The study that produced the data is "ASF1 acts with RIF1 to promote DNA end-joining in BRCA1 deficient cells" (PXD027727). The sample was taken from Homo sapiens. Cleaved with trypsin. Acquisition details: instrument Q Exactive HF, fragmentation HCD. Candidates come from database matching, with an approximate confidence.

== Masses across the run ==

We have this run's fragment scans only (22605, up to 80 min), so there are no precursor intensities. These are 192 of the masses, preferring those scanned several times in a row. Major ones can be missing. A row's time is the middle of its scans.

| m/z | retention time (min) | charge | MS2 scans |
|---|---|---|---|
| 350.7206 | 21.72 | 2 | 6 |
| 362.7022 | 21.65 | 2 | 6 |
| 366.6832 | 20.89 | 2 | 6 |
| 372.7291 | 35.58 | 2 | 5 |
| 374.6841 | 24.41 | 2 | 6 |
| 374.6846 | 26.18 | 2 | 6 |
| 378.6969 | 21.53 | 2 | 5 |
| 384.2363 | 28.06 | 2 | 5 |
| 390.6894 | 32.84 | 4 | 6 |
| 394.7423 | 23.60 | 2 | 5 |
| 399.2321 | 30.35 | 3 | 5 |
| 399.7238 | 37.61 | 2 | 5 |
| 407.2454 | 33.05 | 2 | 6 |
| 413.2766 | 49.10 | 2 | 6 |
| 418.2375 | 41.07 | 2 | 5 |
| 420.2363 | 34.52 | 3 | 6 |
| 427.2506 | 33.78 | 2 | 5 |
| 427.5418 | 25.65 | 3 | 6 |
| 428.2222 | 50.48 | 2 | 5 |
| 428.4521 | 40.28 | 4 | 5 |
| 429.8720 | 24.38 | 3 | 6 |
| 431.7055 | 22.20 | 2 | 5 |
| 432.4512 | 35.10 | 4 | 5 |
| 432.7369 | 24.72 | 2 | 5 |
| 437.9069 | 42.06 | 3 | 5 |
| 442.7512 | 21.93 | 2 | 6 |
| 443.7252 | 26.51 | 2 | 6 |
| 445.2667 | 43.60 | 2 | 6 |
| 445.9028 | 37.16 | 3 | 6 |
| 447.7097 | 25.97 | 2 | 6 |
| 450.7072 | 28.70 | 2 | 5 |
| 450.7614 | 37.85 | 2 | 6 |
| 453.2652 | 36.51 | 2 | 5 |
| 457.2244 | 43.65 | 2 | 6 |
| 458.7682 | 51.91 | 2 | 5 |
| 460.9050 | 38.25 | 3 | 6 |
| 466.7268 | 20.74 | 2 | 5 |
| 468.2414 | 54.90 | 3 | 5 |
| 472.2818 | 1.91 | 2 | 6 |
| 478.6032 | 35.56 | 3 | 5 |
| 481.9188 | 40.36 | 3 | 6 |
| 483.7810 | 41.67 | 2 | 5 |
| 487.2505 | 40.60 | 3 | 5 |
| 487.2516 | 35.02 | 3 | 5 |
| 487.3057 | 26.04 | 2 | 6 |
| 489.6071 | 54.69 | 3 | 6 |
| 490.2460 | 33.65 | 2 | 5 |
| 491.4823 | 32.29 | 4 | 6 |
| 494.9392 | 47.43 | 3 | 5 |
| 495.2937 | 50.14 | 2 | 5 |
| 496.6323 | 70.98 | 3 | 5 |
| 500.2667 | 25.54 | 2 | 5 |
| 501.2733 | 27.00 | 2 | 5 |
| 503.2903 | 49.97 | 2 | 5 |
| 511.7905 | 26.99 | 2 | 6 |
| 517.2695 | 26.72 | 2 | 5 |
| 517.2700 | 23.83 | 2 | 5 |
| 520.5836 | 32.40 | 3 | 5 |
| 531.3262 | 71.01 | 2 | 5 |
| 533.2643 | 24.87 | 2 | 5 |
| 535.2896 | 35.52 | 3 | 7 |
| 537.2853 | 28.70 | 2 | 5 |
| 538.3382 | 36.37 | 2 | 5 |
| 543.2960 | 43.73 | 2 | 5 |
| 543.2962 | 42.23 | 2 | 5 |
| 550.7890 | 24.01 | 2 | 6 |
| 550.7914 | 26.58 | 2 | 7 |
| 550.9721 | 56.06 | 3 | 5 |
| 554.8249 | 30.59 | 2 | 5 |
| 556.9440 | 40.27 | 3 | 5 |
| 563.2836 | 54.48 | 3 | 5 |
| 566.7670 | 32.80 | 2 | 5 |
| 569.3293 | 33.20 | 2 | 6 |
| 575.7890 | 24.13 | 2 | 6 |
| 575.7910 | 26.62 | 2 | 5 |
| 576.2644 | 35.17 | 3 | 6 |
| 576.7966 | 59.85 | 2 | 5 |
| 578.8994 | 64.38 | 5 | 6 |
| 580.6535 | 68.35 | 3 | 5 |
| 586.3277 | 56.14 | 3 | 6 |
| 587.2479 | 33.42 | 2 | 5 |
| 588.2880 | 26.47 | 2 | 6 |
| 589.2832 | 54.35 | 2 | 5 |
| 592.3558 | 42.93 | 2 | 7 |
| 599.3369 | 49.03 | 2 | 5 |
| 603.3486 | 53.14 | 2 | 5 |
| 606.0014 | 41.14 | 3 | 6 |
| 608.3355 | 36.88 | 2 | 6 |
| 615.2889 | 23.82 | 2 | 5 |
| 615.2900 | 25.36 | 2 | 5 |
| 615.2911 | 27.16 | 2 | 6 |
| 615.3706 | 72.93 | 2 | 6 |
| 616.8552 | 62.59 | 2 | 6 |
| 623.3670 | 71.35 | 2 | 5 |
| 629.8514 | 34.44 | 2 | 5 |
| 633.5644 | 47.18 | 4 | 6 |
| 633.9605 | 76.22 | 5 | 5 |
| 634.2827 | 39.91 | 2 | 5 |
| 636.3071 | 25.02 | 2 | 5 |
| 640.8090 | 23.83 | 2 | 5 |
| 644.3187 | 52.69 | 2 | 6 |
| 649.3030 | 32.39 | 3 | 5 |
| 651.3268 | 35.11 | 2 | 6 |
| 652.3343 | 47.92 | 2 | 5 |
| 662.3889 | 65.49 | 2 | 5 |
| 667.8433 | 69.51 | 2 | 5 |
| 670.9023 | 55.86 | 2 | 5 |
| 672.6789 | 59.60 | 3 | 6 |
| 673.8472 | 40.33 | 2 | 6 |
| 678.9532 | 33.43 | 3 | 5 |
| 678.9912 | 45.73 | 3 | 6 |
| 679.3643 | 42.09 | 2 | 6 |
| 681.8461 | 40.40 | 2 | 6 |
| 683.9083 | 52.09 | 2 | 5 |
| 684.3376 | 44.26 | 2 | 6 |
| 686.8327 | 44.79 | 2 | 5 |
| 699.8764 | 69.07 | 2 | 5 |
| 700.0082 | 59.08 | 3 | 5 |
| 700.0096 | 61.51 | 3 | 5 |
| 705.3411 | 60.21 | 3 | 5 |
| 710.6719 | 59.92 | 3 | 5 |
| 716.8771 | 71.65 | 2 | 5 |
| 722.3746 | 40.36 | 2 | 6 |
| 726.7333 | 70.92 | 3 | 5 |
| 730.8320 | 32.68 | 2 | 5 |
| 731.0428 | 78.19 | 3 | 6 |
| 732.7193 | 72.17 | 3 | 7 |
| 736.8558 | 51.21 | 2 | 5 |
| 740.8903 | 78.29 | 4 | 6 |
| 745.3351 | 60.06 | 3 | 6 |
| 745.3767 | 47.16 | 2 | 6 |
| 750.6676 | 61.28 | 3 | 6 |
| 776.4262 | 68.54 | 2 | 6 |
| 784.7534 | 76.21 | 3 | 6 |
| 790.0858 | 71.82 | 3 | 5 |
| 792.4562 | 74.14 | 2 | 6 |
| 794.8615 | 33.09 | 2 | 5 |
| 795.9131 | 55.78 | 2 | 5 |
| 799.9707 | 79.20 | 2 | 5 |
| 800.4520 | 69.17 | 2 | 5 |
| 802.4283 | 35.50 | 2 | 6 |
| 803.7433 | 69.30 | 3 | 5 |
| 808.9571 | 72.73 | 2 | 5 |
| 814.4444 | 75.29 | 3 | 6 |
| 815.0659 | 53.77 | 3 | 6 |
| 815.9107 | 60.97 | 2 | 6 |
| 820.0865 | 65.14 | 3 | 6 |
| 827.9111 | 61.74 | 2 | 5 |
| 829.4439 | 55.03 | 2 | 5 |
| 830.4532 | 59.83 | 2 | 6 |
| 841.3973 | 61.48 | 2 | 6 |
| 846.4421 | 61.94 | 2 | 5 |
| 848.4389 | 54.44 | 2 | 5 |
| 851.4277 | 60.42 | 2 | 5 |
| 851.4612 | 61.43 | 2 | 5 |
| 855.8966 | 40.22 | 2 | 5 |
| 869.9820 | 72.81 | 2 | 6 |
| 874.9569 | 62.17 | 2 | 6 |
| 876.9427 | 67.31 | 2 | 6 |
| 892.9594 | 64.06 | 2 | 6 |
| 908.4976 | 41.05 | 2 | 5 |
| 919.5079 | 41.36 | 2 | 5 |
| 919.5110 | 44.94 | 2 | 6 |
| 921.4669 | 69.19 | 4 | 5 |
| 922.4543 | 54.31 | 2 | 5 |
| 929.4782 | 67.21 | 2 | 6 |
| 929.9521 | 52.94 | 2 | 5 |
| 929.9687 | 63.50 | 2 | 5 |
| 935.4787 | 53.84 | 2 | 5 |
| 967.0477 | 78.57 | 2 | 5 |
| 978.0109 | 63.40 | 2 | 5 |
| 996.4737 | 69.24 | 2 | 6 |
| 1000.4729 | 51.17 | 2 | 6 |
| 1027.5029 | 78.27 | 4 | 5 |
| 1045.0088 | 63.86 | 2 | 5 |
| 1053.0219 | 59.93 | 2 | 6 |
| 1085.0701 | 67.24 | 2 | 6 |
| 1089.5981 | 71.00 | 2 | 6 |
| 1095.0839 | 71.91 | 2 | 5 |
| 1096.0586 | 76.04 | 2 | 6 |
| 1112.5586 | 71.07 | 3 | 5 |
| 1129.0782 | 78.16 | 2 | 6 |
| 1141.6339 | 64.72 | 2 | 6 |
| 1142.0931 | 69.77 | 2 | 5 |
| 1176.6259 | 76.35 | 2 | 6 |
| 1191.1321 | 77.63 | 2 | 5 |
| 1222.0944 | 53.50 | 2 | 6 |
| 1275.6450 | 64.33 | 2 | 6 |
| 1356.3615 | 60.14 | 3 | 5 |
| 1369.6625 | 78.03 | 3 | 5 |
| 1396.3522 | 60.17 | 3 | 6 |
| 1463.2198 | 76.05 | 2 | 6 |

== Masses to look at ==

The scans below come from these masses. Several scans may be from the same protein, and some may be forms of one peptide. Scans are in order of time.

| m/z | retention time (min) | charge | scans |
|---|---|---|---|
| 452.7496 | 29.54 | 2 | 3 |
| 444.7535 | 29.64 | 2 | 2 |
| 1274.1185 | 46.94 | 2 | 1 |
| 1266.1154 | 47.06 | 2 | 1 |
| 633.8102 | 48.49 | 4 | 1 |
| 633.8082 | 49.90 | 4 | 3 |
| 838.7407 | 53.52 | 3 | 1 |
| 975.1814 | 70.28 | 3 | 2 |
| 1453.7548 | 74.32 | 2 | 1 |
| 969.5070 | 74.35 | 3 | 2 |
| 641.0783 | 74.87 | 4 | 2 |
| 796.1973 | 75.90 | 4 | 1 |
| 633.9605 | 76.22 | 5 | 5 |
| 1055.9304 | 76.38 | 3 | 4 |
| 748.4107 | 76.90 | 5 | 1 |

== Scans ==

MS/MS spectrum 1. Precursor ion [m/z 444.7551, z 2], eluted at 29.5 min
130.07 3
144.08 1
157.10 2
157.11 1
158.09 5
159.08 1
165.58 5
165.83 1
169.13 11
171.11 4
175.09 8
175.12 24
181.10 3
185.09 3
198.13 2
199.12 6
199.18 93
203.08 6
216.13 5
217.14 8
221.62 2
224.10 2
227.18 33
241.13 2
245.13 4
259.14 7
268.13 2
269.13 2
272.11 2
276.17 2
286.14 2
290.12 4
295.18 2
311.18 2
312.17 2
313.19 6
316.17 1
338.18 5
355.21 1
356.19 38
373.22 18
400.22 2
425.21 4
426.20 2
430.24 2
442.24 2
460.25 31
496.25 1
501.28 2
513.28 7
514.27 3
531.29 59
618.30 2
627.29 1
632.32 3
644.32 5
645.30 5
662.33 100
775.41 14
Fragment annotation:
y(1) 175.12
y(2) 276.17
y(3) 373.22
y(4) 460.25
y(5) 531.29
y(6) 662.33
y(7) 775.41
b(2) 227.18
y(1)-H2O 157.11
y(1)-NH3 158.09
y(2)-NH3 259.14
y(3)-H2O 355.21
y(3)-NH3 356.19
y(4)-H2O 442.24
y(4)-H2O 2+ 221.62
y(5)-H2O 513.28
y(6)-H2O 644.32
y(6)-NH3 645.30
a(2) 199.18
internal SP-CO 157.10
internal AS 159.08
internal SP 185.09
internal MA 203.08
internal LM-CO 217.14
internal LM 245.13
internal SPT-H2O 268.13
internal MAS-H2O 272.11
internal SPT 286.14
internal MAS 290.12
internal LMA 316.17
Putative peptide: LLMASPTR
Estimated probability: 0.99

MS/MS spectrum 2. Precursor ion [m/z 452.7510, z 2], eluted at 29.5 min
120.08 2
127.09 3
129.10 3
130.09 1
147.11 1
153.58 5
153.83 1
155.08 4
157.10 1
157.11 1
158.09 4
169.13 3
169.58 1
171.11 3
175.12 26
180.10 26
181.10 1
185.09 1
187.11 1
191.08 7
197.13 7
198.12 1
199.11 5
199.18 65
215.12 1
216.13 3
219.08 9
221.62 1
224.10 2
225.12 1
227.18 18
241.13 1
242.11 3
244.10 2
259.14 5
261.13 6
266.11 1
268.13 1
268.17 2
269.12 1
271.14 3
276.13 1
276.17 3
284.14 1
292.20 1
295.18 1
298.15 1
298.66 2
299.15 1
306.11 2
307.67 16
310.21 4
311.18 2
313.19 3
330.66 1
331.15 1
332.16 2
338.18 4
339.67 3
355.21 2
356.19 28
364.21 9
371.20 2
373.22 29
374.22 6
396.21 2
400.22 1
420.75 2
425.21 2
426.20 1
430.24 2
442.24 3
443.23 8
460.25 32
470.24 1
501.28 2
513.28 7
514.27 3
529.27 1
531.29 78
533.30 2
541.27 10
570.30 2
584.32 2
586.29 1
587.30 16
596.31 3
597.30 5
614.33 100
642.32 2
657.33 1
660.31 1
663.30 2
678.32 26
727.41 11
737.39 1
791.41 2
Compared with scan 1, this peptide measures about 15.99 Da heavier. Shared peaks include that scan's b(2), y(1), y(2), y(3), y(4) and y(5). Moved by the same mass: scan 1's y(6) to 678.32, y(7) to 791.41.
Fragment annotation:
y(1) 175.12
y(2) 276.17
y(3) 373.22
y(4) 460.25
y(5) 531.29
y(6) 678.32
y(6) 2+ 339.67
y(7) 791.41
y(7) 2+ 396.21
b(2) 227.18
y(1)-H2O 157.11
y(1)-NH3 158.09
y(2)-NH3 259.14
y(3)-H2O 355.21
y(4)-H2O 442.24
y(4)-NH3 443.23
y(4)-H2O 2+ 221.62
y(5)-H2O 513.28
y(6)-CH4SO 614.33
y(6)-H2O 660.31
y(6)-CH4SO 2+ 307.67
y(6)-H2O 2+ 330.66
y(6)-NH3 2+ 331.15
y(7)-CH4SO 727.41
y(7)-CH4SO 2+ 364.21
b(3)-CH4SO 310.21
b(5)-H2O 514.27
a(2) 199.18
prec-CH4SO 2+ 420.75
internal SP-CO 157.10
internal SP 185.09
internal M[Oxidation]A-CO 191.08
internal M[Oxidation]A 219.08
internal LM[Oxidation] 261.13
internal M[Oxidation]AS 306.11
internal LM[Oxidation]A 332.16
Putative peptide: LLM[Oxidation]ASPTR
Estimated probability: 0.99

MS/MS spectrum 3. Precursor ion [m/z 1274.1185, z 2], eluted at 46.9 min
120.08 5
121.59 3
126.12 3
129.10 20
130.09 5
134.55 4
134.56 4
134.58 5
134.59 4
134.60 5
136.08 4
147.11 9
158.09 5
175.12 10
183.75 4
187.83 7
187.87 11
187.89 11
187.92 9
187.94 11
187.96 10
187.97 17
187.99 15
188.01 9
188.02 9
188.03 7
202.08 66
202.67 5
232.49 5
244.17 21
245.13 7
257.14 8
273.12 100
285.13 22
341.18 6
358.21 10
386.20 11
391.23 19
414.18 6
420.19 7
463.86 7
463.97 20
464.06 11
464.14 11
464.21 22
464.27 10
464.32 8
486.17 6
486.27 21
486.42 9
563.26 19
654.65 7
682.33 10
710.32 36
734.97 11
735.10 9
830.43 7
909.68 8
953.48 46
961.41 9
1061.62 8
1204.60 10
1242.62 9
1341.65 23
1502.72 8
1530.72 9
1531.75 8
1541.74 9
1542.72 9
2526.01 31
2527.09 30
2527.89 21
Fragment annotation:
y(1) 147.11
y(2) 244.17
y(3) 391.23
y(8) 953.48
y(11) 1204.60
y(12) 1341.65
y(14) 1541.74
b(2) 202.08
b(3) 273.12
b(4) 386.20
y(1)-H2O 129.10
y(1)-NH3 130.09
a(3) 245.13
a(4) 358.21
internal EHF 414.18
internal PAQEH 563.26
internal PAQEHF 710.32
Imm-F 120.08
Putative peptide: SNAIFGM[Oxidation]GVLAEHGGHPAQEHFPK
Estimated probability: 0.90

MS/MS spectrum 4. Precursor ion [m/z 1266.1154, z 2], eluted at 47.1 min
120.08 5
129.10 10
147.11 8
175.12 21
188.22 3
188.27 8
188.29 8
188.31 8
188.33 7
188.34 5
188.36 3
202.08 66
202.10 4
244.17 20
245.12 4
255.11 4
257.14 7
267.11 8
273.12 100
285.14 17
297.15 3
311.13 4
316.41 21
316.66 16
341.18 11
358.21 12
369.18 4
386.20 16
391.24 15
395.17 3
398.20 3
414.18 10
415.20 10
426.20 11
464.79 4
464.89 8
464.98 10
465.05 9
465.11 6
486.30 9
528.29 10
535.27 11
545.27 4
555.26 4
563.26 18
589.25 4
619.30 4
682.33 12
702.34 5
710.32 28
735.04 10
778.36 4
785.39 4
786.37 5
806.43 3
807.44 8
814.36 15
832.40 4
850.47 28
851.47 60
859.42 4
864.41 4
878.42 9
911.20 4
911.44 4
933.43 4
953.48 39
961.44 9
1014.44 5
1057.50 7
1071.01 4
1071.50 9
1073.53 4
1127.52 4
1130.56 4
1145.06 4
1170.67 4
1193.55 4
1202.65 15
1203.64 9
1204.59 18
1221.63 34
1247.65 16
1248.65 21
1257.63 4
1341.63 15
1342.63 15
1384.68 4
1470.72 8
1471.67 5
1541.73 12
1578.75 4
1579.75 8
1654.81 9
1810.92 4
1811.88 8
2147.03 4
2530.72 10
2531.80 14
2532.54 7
Relative to scan 3, the neutral mass is about 16.01 Da lighter. Shared peaks include scan 3's b(4), y(1), y(2), y(3), y(8), y(11), y(12) and y(14).
Fragment annotation:
y(1) 147.11
y(2) 244.17
y(3) 391.24
y(4) 528.29
y(6) 785.39
y(8) 953.48
y(11) 1204.59
y(12) 1341.63
y(14) 1541.73
y(15) 1654.81
y(17) 1810.92
y(20) 2+ 1073.53
b(2) 202.08
b(3) 273.12
b(4) 386.20
b(8) 778.36
b(14) 1384.68
b(16) 1578.75
b(21) 2+ 1071.01
y(1)-H2O 129.10
b(3)-H2O 255.11
b(4)-NH3 369.18
b(9)-H2O 859.42
a(3) 245.12
a(4) 358.21
internal PAQ 297.15
internal QEH 395.17
internal EHF 414.18
internal PAQE 426.20
internal PAQEH 563.26
internal PAQEHF 710.32
Imm-F 120.08
y(12) isotope 1342.63
b(16) isotope 1579.75
Putative peptide: SNAIFGMGVLAEHGGHPAQEHFPK
Estimated probability: 0.99

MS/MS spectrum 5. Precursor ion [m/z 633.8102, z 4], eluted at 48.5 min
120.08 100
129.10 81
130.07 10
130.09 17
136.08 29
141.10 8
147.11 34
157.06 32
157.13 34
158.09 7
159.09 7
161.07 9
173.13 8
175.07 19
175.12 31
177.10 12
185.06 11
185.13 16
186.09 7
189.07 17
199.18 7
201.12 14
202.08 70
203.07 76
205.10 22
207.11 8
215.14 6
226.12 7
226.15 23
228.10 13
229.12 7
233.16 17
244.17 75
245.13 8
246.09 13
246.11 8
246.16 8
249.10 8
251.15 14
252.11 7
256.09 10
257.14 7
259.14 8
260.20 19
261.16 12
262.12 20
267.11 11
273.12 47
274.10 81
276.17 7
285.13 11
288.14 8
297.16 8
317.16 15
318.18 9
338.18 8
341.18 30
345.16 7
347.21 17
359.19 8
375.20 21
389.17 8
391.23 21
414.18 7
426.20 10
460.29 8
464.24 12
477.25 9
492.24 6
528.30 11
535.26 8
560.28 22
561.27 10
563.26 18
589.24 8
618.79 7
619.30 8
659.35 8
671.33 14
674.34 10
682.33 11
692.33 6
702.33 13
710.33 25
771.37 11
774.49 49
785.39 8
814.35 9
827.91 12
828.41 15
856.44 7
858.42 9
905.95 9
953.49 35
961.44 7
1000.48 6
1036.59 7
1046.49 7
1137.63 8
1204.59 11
Fragment annotation:
y(1) 147.11
y(2) 244.17
y(3) 391.23
y(4) 528.30
y(6) 785.39
y(7) 856.44
y(8) 953.49
y(8) 2+ 477.25
y(11) 1204.59
y(12) 2+ 671.33
y(14) 2+ 771.37
y(15) 2+ 827.91
y(17) 2+ 905.95
b(2) 203.07
b(3) 274.10
y(1)-H2O 129.10
y(1)-NH3 130.09
y(2)-H2O 226.15
b(2)-H2O 185.06
b(3)-H2O 256.09
a(2) 175.07
internal HGG 252.11
internal MGV 288.14
internal PAQ 297.16
internal IFG 318.18
internal GMGV 345.16
internal HGGH 389.17
internal EHF 414.18
internal PAQE 426.20
internal PAQEH 563.26
internal PAQEHF 710.33
Imm-F 120.08
y(15) 2+ isotope 828.41
Putative peptide: SN[Deamidated]AIFGMGVLAEHGGHPAQEHFPK
Estimated probability: 0.45
Lower-ranked matches: SNAIFGMGVLAEHGGHPAQEHFPK via the M+1 peak, probability 0.35
A deamidated peptide is hard to tell from a heavier isotope of the unmodified one.

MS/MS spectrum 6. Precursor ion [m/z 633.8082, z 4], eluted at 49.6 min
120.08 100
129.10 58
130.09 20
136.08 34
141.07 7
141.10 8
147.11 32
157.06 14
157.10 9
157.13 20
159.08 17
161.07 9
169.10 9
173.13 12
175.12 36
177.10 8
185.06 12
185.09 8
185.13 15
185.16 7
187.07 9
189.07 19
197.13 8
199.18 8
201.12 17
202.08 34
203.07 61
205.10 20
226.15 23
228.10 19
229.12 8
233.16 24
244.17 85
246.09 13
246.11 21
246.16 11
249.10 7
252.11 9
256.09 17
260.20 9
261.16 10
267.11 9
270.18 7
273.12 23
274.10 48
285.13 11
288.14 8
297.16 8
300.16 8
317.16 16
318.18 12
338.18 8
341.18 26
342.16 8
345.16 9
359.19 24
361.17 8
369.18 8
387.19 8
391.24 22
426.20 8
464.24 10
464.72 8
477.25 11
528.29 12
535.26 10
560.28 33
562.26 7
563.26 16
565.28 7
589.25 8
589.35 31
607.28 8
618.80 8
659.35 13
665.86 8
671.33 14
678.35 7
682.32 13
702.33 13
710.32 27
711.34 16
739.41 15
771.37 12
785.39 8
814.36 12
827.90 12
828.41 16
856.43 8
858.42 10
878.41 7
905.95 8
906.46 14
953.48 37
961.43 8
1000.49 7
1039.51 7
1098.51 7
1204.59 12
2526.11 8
Relative to scan 4, this peptide measures about 0.99 Da heavier. Recurring here: that scan's y(1), y(2), y(3), y(4), y(6), y(8) and y(11). Moved by the same mass: scan 4's b(2) to 203.07, b(3) to 274.10, b(4) to 387.19.
Fragment annotation:
y(1) 147.11
y(2) 244.17
y(3) 391.24
y(4) 528.29
y(6) 785.39
y(7) 856.43
y(8) 953.48
y(8) 2+ 477.25
y(11) 1204.59
y(12) 2+ 671.33
y(14) 2+ 771.37
y(15) 2+ 827.90
y(17) 2+ 905.95
b(2) 203.07
b(3) 274.10
b(4) 387.19
b(9) 878.41
y(1)-H2O 129.10
y(1)-NH3 130.09
y(2)-H2O 226.15
y(10)-H2O 2+ 565.28
b(2)-H2O 185.06
b(3)-H2O 256.09
b(4)-H2O 369.18
a(3) 246.11
a(4) 359.19
internal GMG 246.09
internal HGG 252.11
internal GVL 270.18
internal MGV 288.14
internal PAQ 297.16
internal N[Deamidated]AI 300.16
internal IFG 318.18
internal GMGV 345.16
internal PAQE 426.20
internal PAQEH 563.26
internal PAQEHF 710.32
Imm-F 120.08
y(15) 2+ isotope 828.41
y(17) 2+ isotope 906.46
Putative peptide: SN[Deamidated]AIFGMGVLAEHGGHPAQEHFPK
Estimated probability: 0.98

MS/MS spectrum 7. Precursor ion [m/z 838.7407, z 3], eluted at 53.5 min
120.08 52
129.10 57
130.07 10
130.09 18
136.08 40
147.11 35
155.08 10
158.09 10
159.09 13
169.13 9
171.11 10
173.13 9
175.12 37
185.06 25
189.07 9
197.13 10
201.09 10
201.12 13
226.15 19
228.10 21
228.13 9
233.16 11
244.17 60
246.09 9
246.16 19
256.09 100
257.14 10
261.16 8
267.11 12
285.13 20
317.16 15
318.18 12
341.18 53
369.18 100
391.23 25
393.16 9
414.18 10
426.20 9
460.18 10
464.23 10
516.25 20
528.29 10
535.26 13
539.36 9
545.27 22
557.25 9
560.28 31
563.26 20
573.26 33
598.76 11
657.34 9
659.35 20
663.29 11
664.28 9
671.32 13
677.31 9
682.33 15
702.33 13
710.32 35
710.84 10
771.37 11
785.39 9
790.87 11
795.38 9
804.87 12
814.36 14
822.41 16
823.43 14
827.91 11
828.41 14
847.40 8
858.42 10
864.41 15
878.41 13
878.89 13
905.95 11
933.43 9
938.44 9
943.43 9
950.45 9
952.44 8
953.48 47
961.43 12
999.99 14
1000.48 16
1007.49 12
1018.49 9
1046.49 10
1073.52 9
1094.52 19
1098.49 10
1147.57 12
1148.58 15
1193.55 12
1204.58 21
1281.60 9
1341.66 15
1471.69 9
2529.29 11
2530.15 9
Compared with scan 4, the neutral mass is about 17.02 Da lighter. The peaks in common include that scan's y(1), y(2), y(3), y(4), y(6), y(8), y(11) and y(20) 2+.
Fragment annotation:
y(1) 147.11
y(2) 244.17
y(3) 391.23
y(4) 528.29
y(5) 657.34
y(6) 785.39
y(8) 953.48
y(10) 1147.57
y(11) 1204.58
y(12) 2+ 671.32
y(14) 2+ 771.37
y(15) 2+ 827.91
y(17) 2+ 905.95
y(19) 2+ 999.99
y(20) 2+ 1073.52
b(2) 185.06
b(3) 256.09
b(4) 369.18
b(5) 516.25
b(6) 573.26
y(1)-H2O 129.10
y(1)-NH3 130.09
y(2)-H2O 226.15
a(3) 228.10
a(4) 341.18
a(6) 545.27
internal GMG 246.09
internal IFG 318.18
internal FGMG 393.16
internal EHF 414.18
internal PAQE 426.20
internal PAQEH 563.26
internal PAQEHF 710.32
Imm-F 120.08
y(15) 2+ isotope 828.41
y(10) isotope 1148.58
Putative peptide: SN[Ammonia-loss]AIFGMGVLAEHGGHPAQEHFPK
Estimated probability: 0.70

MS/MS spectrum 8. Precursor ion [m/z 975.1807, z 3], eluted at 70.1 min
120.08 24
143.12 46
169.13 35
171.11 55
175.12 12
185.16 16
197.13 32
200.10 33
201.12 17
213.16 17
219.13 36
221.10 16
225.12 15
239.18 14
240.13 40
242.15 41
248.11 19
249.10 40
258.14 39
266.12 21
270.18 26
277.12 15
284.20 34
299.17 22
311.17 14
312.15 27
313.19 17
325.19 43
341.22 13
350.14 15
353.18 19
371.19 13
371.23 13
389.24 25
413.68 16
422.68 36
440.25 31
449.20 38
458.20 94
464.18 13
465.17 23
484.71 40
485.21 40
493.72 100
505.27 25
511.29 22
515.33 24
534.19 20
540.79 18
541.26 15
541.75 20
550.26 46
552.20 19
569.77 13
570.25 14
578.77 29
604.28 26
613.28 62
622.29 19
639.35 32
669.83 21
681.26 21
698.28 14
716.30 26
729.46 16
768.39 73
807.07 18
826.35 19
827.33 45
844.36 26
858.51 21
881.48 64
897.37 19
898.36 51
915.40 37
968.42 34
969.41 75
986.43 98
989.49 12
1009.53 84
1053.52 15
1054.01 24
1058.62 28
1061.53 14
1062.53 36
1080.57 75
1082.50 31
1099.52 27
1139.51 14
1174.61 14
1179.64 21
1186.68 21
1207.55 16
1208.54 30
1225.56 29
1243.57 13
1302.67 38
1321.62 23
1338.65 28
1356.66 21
Fragment annotation:
y(2) 219.13
y(4) 389.24
b(2) 266.12
b(6) 716.30
b(7) 844.36
b(7) 2+ 422.68
b(8) 915.40
b(8) 2+ 458.20
b(9) 986.43
b(9) 2+ 493.72
b(10) 1099.52
b(10) 2+ 550.26
b(11) 2+ 578.77
b(12) 1243.57
b(12) 2+ 622.29
b(13) 1356.66
b(20) 2+ 1062.53
y(2)-H2O 201.12
y(3)-H2O 258.14
y(4)-H2O 371.23
b(2)-H2O 248.11
b(2)-NH3 249.10
b(3)-NH3 350.14
b(4)-H2O 464.18
b(4)-NH3 465.17
b(5)-NH3 552.20
b(7)-H2O 826.35
b(7)-NH3 827.33
b(7)-H2O 2+ 413.68
b(8)-H2O 2+ 449.20
b(9)-H2O 968.42
b(9)-NH3 969.41
b(9)-H2O 2+ 484.71
b(9)-NH3 2+ 485.21
b(10)-NH3 1082.50
b(10)-NH3 2+ 541.75
b(11)-NH3 1139.51
b(11)-H2O 2+ 569.77
b(12)-H2O 1225.56
b(12)-H2O 2+ 613.28
b(13)-H2O 1338.65
b(13)-H2O 2+ 669.83
b(19)-NH3 2+ 989.49
b(20)-H2O 2+ 1053.52
b(20)-NH3 2+ 1054.01
internal LG-CO 143.12
internal PV-CO 169.13
internal LG 171.11
internal VL-CO 185.16
internal PV 197.13
internal QA 200.10
internal VL 213.16
internal LQ 242.15
internal VLG 270.18
internal AVL 284.20
internal QAV 299.17
internal PVD 312.15
internal LQA 313.19
internal AVLG 341.22
internal QEL-H2O 353.18
internal QEL 371.19
internal PVDK 440.25
internal PVDKA 511.29
internal PVDKAQ 639.35
Imm-F 120.08
Putative peptide: QHTDSFQAALGSLPVDKAQELQAVLGLS
Estimated probability: 0.90
Probably mixed in: EFLLTGREDLQPVQIQSLETLGVLAR (3+), giving y(1) 175.12, b(2) 277.12, y(5) 515.33, y(7) 729.46, y(8) 858.51, y(10) 1058.62, b(9) 1061.53, b(10) 1174.61, y(11) 1186.68, b(11) 1302.67

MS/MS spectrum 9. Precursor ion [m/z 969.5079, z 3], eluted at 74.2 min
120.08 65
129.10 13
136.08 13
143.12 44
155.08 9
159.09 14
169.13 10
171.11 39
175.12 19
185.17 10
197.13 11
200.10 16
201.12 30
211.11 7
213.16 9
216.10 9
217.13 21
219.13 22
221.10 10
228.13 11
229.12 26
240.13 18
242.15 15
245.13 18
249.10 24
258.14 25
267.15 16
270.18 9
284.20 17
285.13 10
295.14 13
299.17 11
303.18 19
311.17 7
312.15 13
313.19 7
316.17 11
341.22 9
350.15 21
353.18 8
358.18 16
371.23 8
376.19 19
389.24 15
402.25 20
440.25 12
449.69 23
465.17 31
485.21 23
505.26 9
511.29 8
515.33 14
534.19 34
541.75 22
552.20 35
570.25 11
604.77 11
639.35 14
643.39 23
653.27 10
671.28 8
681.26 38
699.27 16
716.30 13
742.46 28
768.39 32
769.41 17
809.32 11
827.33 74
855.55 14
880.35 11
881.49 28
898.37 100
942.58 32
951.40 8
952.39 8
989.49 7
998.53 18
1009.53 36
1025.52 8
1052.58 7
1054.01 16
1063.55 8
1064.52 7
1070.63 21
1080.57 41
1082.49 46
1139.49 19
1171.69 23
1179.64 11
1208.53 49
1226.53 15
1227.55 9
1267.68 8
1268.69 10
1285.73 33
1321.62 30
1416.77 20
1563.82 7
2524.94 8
Compared with scan 8, this peptide measures about 17.02 Da lighter. Recurring here: that scan's y(2) and y(4). Moved by the same mass, divided by the ion's charge: that scan's b(2) to 249.10, b(6) to 699.27, b(7) to 827.33, b(8) to 898.37, b(8) 2+ to 449.69.
Fragment annotation:
y(2) 219.13
y(4) 389.24
b(2) 249.10
b(3) 350.15
b(4) 465.17
b(5) 552.20
b(6) 699.27
b(7) 827.33
b(8) 898.37
b(8) 2+ 449.69
b(9) 2+ 485.21
b(10) 1082.49
b(10) 2+ 541.75
b(11) 1139.49
b(11) 2+ 570.25
b(12) 1226.53
b(19) 2+ 989.49
b(20) 2+ 1054.01
y(2)-H2O 201.12
y(3)-H2O 258.14
y(4)-H2O 371.23
b(5)-H2O 534.19
b(6)-H2O 681.26
b(7)-H2O 809.32
b(8)-H2O 880.35
b(9)-H2O 951.40
b(9)-NH3 952.39
b(12)-H2O 1208.53
b(12)-H2O 2+ 604.77
b(13)-H2O 1321.62
a(2) 221.10
a(6) 671.28
internal LG-CO 143.12
internal PV-CO 169.13
internal LG 171.11
internal VL-CO 185.17
internal PV 197.13
internal QA 200.10
internal VL 213.16
internal LQ 242.15
internal VLG 270.18
internal AVL 284.20
internal QAV 299.17
internal PVD 312.15
internal LQA 313.19
internal AVLG 341.22
internal PVDK 440.25
internal PVDKA 511.29
internal PVDKAQ 639.35
Imm-F 120.08
Putative peptide: [Gln->pyro-Glu]-QHTDSFQAALGSLPVDKAQELQAVLGLS
Estimated probability: 0.99
Probably mixed in: EVFFMNTQSIVQLVQR (2+), giving y(1) 175.12, b(2) 229.12, y(2) 303.18, b(3) 376.19, y(3) 402.25, y(4) 515.33, y(6) 742.46, y(9) 1070.63, y(11) 1285.73, y(12) 1416.77

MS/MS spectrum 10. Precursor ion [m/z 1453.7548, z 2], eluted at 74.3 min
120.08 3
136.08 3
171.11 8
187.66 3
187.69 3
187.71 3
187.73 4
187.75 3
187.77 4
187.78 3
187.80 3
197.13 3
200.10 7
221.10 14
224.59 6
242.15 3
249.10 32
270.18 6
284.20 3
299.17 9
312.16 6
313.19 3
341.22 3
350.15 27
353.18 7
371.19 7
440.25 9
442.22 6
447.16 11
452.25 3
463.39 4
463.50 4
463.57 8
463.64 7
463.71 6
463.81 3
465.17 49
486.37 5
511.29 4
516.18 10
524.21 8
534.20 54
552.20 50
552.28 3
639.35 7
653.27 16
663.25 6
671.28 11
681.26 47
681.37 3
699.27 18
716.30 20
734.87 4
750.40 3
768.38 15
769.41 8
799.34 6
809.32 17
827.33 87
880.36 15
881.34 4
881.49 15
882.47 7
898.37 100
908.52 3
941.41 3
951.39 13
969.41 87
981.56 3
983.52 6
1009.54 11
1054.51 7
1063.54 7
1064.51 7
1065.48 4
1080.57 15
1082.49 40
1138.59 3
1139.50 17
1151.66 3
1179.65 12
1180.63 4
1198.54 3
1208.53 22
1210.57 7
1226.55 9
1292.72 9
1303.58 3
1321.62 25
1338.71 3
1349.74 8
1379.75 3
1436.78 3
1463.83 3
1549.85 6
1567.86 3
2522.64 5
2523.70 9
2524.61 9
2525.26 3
The same neutral mass as scan 9, at another charge and at about the same time. Recurring here: scan 9's b(4), b(5), b(6), b(7), b(8), b(10), b(11) and b(12).
Fragment annotation:
y(15) 1567.86
b(2) 249.10
b(3) 350.15
b(4) 465.17
b(5) 552.20
b(6) 699.27
b(7) 827.33
b(8) 898.37
b(9) 969.41
b(10) 1082.49
b(11) 1139.50
b(12) 1226.55
b(15) 2+ 768.38
y(15)-H2O 1549.85
b(4)-H2O 447.16
b(5)-H2O 534.20
b(6)-H2O 681.26
b(7)-H2O 809.32
b(8)-H2O 880.36
b(8)-NH3 881.34
b(9)-H2O 951.39
b(12)-H2O 1208.53
b(13)-H2O 1321.62
a(2) 221.10
a(5) 524.21
a(6) 671.28
a(7) 799.34
a(9) 941.41
internal LG 171.11
internal PV 197.13
internal QA 200.10
internal LQ 242.15
internal VLG 270.18
internal AVL 284.20
internal QAV 299.17
internal PVD 312.16
internal LQA 313.19
internal AVLG 341.22
internal QEL-H2O 353.18
internal QEL 371.19
internal PVDK 440.25
internal PVDKA 511.29
internal PVDKAQ 639.35
Imm-F 120.08
Putative peptide: [Gln->pyro-Glu]-QHTDSFQAALGSLPVDKAQELQAVLGLS
Estimated probability: 0.90

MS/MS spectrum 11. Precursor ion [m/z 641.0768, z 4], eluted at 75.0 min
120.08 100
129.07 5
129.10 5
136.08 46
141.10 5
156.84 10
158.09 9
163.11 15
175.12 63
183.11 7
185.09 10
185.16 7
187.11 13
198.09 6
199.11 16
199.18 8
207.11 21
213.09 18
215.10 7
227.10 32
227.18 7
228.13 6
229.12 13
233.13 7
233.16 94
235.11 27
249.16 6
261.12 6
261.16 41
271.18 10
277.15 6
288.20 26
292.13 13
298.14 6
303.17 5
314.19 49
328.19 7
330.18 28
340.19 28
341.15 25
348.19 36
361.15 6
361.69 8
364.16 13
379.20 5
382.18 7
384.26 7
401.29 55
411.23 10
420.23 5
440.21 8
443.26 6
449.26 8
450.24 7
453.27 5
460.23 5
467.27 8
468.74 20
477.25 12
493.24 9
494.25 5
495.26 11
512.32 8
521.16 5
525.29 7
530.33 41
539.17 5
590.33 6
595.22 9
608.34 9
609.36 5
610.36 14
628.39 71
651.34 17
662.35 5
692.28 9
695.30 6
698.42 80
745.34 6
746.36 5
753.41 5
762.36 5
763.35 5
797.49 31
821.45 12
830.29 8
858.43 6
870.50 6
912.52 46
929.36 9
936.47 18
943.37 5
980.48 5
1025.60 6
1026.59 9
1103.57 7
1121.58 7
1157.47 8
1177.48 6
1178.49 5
Fragment annotation:
y(1) 175.12
y(2) 288.20
y(3) 401.29
y(5) 651.34
y(6) 2+ 361.69
y(7) 821.45
y(7) 2+ 411.23
y(8) 936.47
y(8) 2+ 468.74
y(9) 2+ 525.29
b(2) 261.16
b(3) 348.19
b(4) 495.26
b(5) 608.34
y(1)-NH3 158.09
y(2)-NH3 271.18
y(3)-NH3 384.26
y(8)-NH3 2+ 460.23
b(3)-H2O 330.18
b(4)-H2O 477.25
b(5)-H2O 590.33
a(2) 233.16
a(4) 467.27
internal SP 185.09
internal DV-CO 187.11
internal LL-CO 199.18
internal FS-CO 207.11
internal PD 213.09
internal DV 215.10
internal LL 227.18
internal QV 228.13
internal ID 229.12
internal FS 235.11
internal LY-CO 249.16
internal LY 277.15
internal YQ 292.13
internal VID 328.19
internal PDQ 341.15
internal FSF-H2O 364.16
internal FSF 382.18
internal PDQV 440.21
Imm-F 120.08
Imm-Y 136.08
Putative peptide: LFSFLYQSSPDQVIDVAPELLR and an aluminium ion in place of three protons (+23.958 Da), position not fixed by the fragments
Estimated probability: 0.90

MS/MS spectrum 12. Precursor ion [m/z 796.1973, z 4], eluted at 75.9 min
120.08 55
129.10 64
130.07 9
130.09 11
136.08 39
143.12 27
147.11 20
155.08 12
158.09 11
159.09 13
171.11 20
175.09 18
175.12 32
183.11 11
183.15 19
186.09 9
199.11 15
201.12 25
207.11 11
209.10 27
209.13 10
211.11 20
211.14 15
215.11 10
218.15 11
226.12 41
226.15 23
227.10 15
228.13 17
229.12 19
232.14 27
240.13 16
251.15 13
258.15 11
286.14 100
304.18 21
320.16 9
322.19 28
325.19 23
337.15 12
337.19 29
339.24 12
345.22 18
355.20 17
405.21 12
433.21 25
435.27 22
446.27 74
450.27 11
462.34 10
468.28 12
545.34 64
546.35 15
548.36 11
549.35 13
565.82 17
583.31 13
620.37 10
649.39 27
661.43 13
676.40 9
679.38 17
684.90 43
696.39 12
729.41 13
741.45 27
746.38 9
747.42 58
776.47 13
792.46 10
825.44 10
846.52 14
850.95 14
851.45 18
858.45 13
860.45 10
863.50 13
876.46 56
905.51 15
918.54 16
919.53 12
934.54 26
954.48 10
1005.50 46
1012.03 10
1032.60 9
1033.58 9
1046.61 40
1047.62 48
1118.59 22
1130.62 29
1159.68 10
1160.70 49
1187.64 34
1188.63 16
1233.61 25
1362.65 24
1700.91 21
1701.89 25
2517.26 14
Fragment annotation:
y(1) 175.12
y(2) 232.14
y(3) 345.22
y(4) 446.27
y(5) 545.34
y(6) 747.42
y(7) 876.46
y(8) 1005.50
y(9) 1118.59
y(10) 1233.61
y(11) 1362.65
y(14) 1700.91
y(14) 2+ 850.95
b(2) 226.15
b(3) 355.20
b(6) 679.38
b(7) 792.46
b(8) 863.50
b(9) 934.54
b(10) 1047.62
b(11) 1160.70
b(12) 2+ 649.39
b(13) 2+ 684.90
b(14) 2+ 741.45
b(16) 2+ 846.52
b(19) 2+ 1032.60
y(1)-NH3 158.09
y(2)-NH3 215.11
y(6)-H2O 729.41
y(7)-H2O 858.45
b(2)-NH3 209.13
b(3)-H2O 337.19
b(13)-NH3 2+ 676.40
internal IG-CO 143.12
internal IG 171.11
internal VT-H2O 183.11
internal LP-CO 183.15
internal PE-CO 199.11
internal VT 201.12
internal HA 209.10
internal LP 211.14
internal PQ 226.12
internal PE 227.10
internal QV 228.13
internal DL 229.12
internal KE-H2O 240.13
internal LH 251.15
internal KE 258.15
internal LHA 322.19
internal PQV 325.19
internal PLK 339.24
internal ALLH 435.27
internal PLKED 583.31
internal PLKEDL 696.39
Imm-W 159.09
y(14) 2+ isotope 851.45
Putative peptide: KPEPQVLAALLHALPLKEDLEEW[Oxidation]VTIGR
Estimated probability: 0.90

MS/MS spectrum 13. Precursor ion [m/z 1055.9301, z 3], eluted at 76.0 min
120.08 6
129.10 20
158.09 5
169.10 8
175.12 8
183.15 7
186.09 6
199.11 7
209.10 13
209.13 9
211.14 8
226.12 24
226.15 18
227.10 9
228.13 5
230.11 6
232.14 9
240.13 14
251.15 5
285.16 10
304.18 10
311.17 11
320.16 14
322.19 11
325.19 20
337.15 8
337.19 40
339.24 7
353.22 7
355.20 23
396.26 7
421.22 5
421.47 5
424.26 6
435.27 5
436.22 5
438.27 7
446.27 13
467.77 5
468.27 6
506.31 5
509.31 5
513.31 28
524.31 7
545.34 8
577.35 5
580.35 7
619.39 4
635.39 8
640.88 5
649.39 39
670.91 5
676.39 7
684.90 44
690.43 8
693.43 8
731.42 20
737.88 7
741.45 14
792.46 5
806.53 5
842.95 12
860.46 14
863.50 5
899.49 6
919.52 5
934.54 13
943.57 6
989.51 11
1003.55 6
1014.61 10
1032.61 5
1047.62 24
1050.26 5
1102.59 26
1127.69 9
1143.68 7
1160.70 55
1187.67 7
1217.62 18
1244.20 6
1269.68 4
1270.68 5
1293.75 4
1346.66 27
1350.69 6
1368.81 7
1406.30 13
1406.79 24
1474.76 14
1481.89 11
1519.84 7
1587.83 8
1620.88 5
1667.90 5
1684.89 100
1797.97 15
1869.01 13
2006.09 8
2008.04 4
Against scan 12, this peptide measures about 15.99 Da lighter. Recurring here: scan 12's b(12) 2+, b(13) 2+, b(14) 2+, b(19) 2+, y(1), y(2), y(4) and y(5). Shifted by that mass: that scan's y(6) to 731.42, y(7) to 860.46, y(8) to 989.51, y(9) to 1102.59, y(10) to 1217.62.
Fragment annotation:
y(1) 175.12
y(2) 232.14
y(4) 446.27
y(5) 545.34
y(6) 731.42
y(7) 860.46
y(8) 989.51
y(9) 1102.59
y(10) 1217.62
y(11) 1346.66
y(12) 1474.76
y(12) 2+ 737.88
y(13) 1587.83
y(14) 1684.89
y(14) 2+ 842.95
y(15) 1797.97
y(15) 2+ 899.49
y(16) 1869.01
y(17) 2+ 1003.55
y(22) 2+ 1244.20
y(25) 2+ 1406.30
b(2) 226.15
b(3) 355.20
b(7) 792.46
b(8) 863.50
b(9) 934.54
b(9) 2+ 467.77
b(10) 1047.62
b(10) 2+ 524.31
b(11) 1160.70
b(12) 2+ 649.39
b(13) 1368.81
b(13) 2+ 684.90
b(14) 1481.89
b(14) 2+ 741.45
b(19) 2+ 1032.61
y(1)-NH3 158.09
b(2)-NH3 209.13
b(3)-H2O 337.19
b(3)-H2O 2+ 169.10
b(11)-NH3 1143.68
b(12)-NH3 2+ 640.88
b(13)-NH3 2+ 676.39
prec-NH3 3+ 1050.26
internal LP-CO 183.15
internal PE-CO 199.11
internal HA 209.10
internal LP 211.14
internal PQ 226.12
internal PE 227.10
internal QV 228.13
internal LH 251.15
internal LHA 322.19
internal PQV 325.19
internal PLK 339.24
internal ALLH 435.27
internal PQVL 438.27
internal PQVLA 509.31
b(9) 2+ isotope 468.27
y(25) 2+ isotope 1406.79
Putative peptide: KPEPQVLAALLHALPLKEDLEEWVTIGR
Estimated probability: 0.99

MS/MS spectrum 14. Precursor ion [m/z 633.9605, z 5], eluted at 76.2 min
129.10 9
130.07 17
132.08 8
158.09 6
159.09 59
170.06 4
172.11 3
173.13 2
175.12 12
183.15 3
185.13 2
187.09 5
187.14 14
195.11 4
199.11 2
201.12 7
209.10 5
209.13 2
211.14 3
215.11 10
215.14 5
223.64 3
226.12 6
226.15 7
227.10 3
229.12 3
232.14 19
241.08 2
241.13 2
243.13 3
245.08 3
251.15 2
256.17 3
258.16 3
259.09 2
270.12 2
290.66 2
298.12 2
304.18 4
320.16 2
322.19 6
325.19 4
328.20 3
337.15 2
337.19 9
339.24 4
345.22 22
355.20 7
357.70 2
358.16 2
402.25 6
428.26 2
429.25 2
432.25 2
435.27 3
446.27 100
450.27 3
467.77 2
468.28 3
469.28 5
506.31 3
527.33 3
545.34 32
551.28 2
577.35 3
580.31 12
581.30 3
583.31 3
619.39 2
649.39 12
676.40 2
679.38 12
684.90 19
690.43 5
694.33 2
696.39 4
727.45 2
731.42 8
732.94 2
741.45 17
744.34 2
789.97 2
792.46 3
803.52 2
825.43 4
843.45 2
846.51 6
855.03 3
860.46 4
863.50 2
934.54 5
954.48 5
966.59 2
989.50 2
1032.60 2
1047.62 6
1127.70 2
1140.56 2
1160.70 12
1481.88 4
The same neutral mass as scan 13, at another charge and at about the same time. Recurring here: scan 13's b(19) 2+, y(1), y(2), y(4), y(5), y(6), y(7) and y(8).
Fragment annotation:
y(1) 175.12
y(2) 232.14
y(3) 345.22
y(4) 446.27
y(4) 2+ 223.64
y(5) 545.34
y(6) 731.42
y(7) 860.46
y(8) 989.50
b(2) 226.15
b(3) 355.20
b(5) 580.31
b(5) 2+ 290.66
b(6) 679.38
b(7) 792.46
b(8) 863.50
b(8) 2+ 432.25
b(9) 934.54
b(9) 2+ 467.77
b(10) 1047.62
b(11) 1160.70
b(12) 2+ 649.39
b(13) 2+ 684.90
b(14) 1481.88
b(14) 2+ 741.45
b(15) 2+ 789.97
b(16) 2+ 846.51
b(19) 2+ 1032.60
y(1)-NH3 158.09
y(2)-NH3 215.11
y(3)-NH3 328.20
y(4)-H2O 428.26
y(4)-NH3 429.25
y(5)-H2O 527.33
y(6)-NH3 2+ 357.70
b(2)-NH3 209.13
b(3)-H2O 337.19
b(14)-NH3 2+ 732.94
internal VT-CO 173.13
internal LP-CO 183.15
internal LA 185.13
internal TI-CO 187.14
internal PE-CO 199.11
internal VT 201.12
internal HA 209.10
internal LP 211.14
internal TI 215.14
internal PQ 226.12
internal PE 227.10
internal DL 229.12
internal EE-H2O 241.08
internal LE 243.13
internal ED 245.08
internal LH 251.15
internal LAA 256.17
internal EE 259.09
internal LHA 322.19
internal PQV 325.19
internal PLK 339.24
internal EDL 358.16
internal ALLH 435.27
internal PLKE 468.28
internal PEPQV 551.28
internal PLKED 583.31
internal PLKEDL 696.39
Imm-W 159.09
Putative peptide: KPEPQVLAALLHALPLKEDLEEWVTIGR
Estimated probability: 0.99

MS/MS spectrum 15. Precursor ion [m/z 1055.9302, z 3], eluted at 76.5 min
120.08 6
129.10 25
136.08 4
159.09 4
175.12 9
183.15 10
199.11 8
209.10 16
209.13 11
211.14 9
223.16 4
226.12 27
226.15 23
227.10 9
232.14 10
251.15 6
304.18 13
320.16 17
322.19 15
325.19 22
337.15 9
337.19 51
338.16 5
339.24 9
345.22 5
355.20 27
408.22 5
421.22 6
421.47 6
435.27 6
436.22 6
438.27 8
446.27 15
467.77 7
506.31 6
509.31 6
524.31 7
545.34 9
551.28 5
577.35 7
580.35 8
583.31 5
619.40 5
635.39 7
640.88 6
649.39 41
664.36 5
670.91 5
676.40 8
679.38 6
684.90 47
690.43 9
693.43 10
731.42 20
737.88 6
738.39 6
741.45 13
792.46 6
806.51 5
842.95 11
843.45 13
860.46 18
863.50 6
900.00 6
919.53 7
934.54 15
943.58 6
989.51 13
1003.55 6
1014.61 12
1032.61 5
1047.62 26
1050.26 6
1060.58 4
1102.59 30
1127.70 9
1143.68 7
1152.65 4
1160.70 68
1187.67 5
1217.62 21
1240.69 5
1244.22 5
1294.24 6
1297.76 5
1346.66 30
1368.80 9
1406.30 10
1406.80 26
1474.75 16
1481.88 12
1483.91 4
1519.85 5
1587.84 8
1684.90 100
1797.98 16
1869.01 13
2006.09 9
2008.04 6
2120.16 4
Same precursor as scan 13. Shared peaks include that scan's y(12) 2+, y(13), y(14), y(14) 2+, y(15), y(16), y(17) 2+ and y(25) 2+.
Fragment annotation:
y(1) 175.12
y(2) 232.14
y(3) 345.22
y(4) 446.27
y(5) 545.34
y(6) 731.42
y(7) 860.46
y(8) 989.51
y(9) 1102.59
y(10) 1217.62
y(11) 1346.66
y(12) 1474.75
y(12) 2+ 737.88
y(13) 1587.84
y(14) 1684.90
y(14) 2+ 842.95
y(15) 1797.98
y(16) 1869.01
y(17) 2006.09
y(17) 2+ 1003.55
y(21) 2+ 1187.67
y(25) 2+ 1406.30
b(2) 226.15
b(3) 355.20
b(6) 679.38
b(7) 792.46
b(8) 863.50
b(9) 934.54
b(9) 2+ 467.77
b(10) 1047.62
b(10) 2+ 524.31
b(11) 1160.70
b(12) 1297.76
b(12) 2+ 649.39
b(13) 1368.80
b(13) 2+ 684.90
b(14) 1481.88
b(14) 2+ 741.45
b(2)-NH3 209.13
b(3)-H2O 337.19
b(11)-NH3 1143.68
b(12)-NH3 2+ 640.88
prec-NH3 3+ 1050.26
internal LP-CO 183.15
internal PE-CO 199.11
internal HA 209.10
internal LP 211.14
internal LH-CO 223.16
internal PQ 226.12
internal PE 227.10
internal LH 251.15
internal LHA 322.19
internal PQV 325.19
internal PLK 339.24
internal ALLH 435.27
internal PQVL 438.27
internal PQVLA 509.31
internal PEPQV 551.28
internal PQVLAA 580.35
internal PLKED 583.31
internal PEPQVL 664.36
Imm-W 159.09
y(12) 2+ isotope 738.39
y(14) 2+ isotope 843.45
y(25) 2+ isotope 1406.80
Putative peptide: KPEPQVLAALLHALPLKEDLEEWVTIGR
Estimated probability: 0.99

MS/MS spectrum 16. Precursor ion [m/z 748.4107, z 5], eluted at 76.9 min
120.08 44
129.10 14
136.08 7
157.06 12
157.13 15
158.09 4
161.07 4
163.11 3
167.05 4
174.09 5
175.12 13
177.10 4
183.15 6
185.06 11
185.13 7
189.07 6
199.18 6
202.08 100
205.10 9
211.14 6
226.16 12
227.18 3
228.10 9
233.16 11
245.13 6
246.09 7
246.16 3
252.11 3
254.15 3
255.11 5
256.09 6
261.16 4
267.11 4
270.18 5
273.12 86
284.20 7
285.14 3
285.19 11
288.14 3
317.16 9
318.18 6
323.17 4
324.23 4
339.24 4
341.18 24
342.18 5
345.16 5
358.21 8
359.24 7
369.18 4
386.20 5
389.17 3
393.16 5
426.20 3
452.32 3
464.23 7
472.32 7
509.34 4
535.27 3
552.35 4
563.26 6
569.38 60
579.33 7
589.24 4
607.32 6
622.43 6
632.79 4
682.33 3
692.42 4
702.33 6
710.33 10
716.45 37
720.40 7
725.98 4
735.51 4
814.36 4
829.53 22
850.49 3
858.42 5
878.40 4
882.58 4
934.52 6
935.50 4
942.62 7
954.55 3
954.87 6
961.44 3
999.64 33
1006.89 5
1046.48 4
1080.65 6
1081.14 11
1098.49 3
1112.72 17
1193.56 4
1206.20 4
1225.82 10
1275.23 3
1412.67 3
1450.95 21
Against scan 4, the neutral mass is about 1206.80 Da heavier. Shared peaks include that scan's b(2), b(3) and b(4). Moved by the same mass: that scan's y(2) to 1450.95 (y(13) here).
Fragment annotation:
y(1) 175.12
y(2) 246.16
y(3) 359.24
y(4) 472.32
y(5) 569.38
y(5) 2+ 285.19
y(6) 716.45
y(7) 829.53
y(8) 942.62
y(9) 999.64
y(10) 1112.72
y(11) 1225.82
y(13) 1450.95
y(13) 2+ 725.98
y(19) 2+ 1080.65
y(22) 2+ 1206.20
b(2) 202.08
b(3) 273.12
b(4) 386.20
y(1)-NH3 158.09
y(5)-NH3 552.35
b(2)-NH3 185.06
b(3)-H2O 255.11
b(3)-NH3 256.09
b(4)-NH3 369.18
a(2) 174.09
a(3) 245.13
a(4) 358.21
internal AI-CO 157.13
internal GM-CO 161.07
internal FG-CO 177.10
internal PL-CO 183.15
internal AI 185.13
internal GM 189.07
internal LL-CO 199.18
internal FG 205.10
internal PL 211.14
internal PK 226.16
internal LL 227.18
internal IF-CO 233.16
internal GMG 246.09
internal HGG 252.11
internal IF 261.16
internal EH 267.11
internal GVL 270.18
internal VLA 284.20
internal HF 285.14
internal MGV 288.14
internal IFG 318.18
internal PLL 324.23
internal PKL 339.24
internal GMGV 345.16
internal HGGH 389.17
internal FGMG 393.16
internal PAQE 426.20
internal PKLL 452.32
internal PKLLG 509.34
internal PAQEH 563.26
internal PKLLGL 622.43
internal PAQEHF 710.33
Imm-F 120.08
Putative peptide: SNAIFGMGVLAEHGGHPAQEHFPKLLGLLFPLLAR
Estimated probability: 0.99

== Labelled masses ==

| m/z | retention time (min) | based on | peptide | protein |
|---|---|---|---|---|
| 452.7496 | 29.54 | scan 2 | LLM[Oxidation]ASPTR | IPO4 |
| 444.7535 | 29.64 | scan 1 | LLMASPTR | IPO4 |
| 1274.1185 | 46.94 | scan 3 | SNAIFGM[Oxidation]GVLAEHGGHPAQEHFPK | IPO4 |
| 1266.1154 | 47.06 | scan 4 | SNAIFGMGVLAEHGGHPAQEHFPK | IPO4 |
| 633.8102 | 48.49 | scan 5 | SN[Deamidated]AIFGMGVLAEHGGHPAQEHFPK (uncertain) | IPO4 |
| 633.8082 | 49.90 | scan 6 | SN[Deamidated]AIFGMGVLAEHGGHPAQEHFPK | IPO4 |
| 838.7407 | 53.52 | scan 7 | SN[Ammonia-loss]AIFGMGVLAEHGGHPAQEHFPK (uncertain) | IPO4, if the peptide is right |
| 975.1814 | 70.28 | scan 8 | QHTDSFQAALGSLPVDKAQELQAVLGLS | IPO4 |
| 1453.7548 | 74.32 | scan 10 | [Gln->pyro-Glu]-QHTDSFQAALGSLPVDKAQELQAVLGLS | IPO4 |
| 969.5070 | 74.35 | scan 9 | [Gln->pyro-Glu]-QHTDSFQAALGSLPVDKAQELQAVLGLS | IPO4 |
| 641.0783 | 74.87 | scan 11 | LFSFLYQSSPDQVIDVAPELLR and an aluminium ion in place of three protons (+23.958 Da), position not fixed by the fragments | IPO4 |
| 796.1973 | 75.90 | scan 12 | KPEPQVLAALLHALPLKEDLEEW[Oxidation]VTIGR | IPO4 |
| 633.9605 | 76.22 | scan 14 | KPEPQVLAALLHALPLKEDLEEWVTIGR | IPO4 |
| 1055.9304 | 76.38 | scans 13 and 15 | KPEPQVLAALLHALPLKEDLEEWVTIGR | IPO4 |
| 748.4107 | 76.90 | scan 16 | SNAIFGMGVLAEHGGHPAQEHFPKLLGLLFPLLAR | IPO4 |

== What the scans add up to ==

- Scans 1, 2, 3, 4, 5, 6, 8, 9, 10, 11, 12, 13, 14, 15 and 16: 6 peptides of Importin-4 (IPO4, Q8TEX9). These scans cover residues 917-951, 968-1025 and 1054-1081 of its 1081 residues. Scan 7 may belong here too.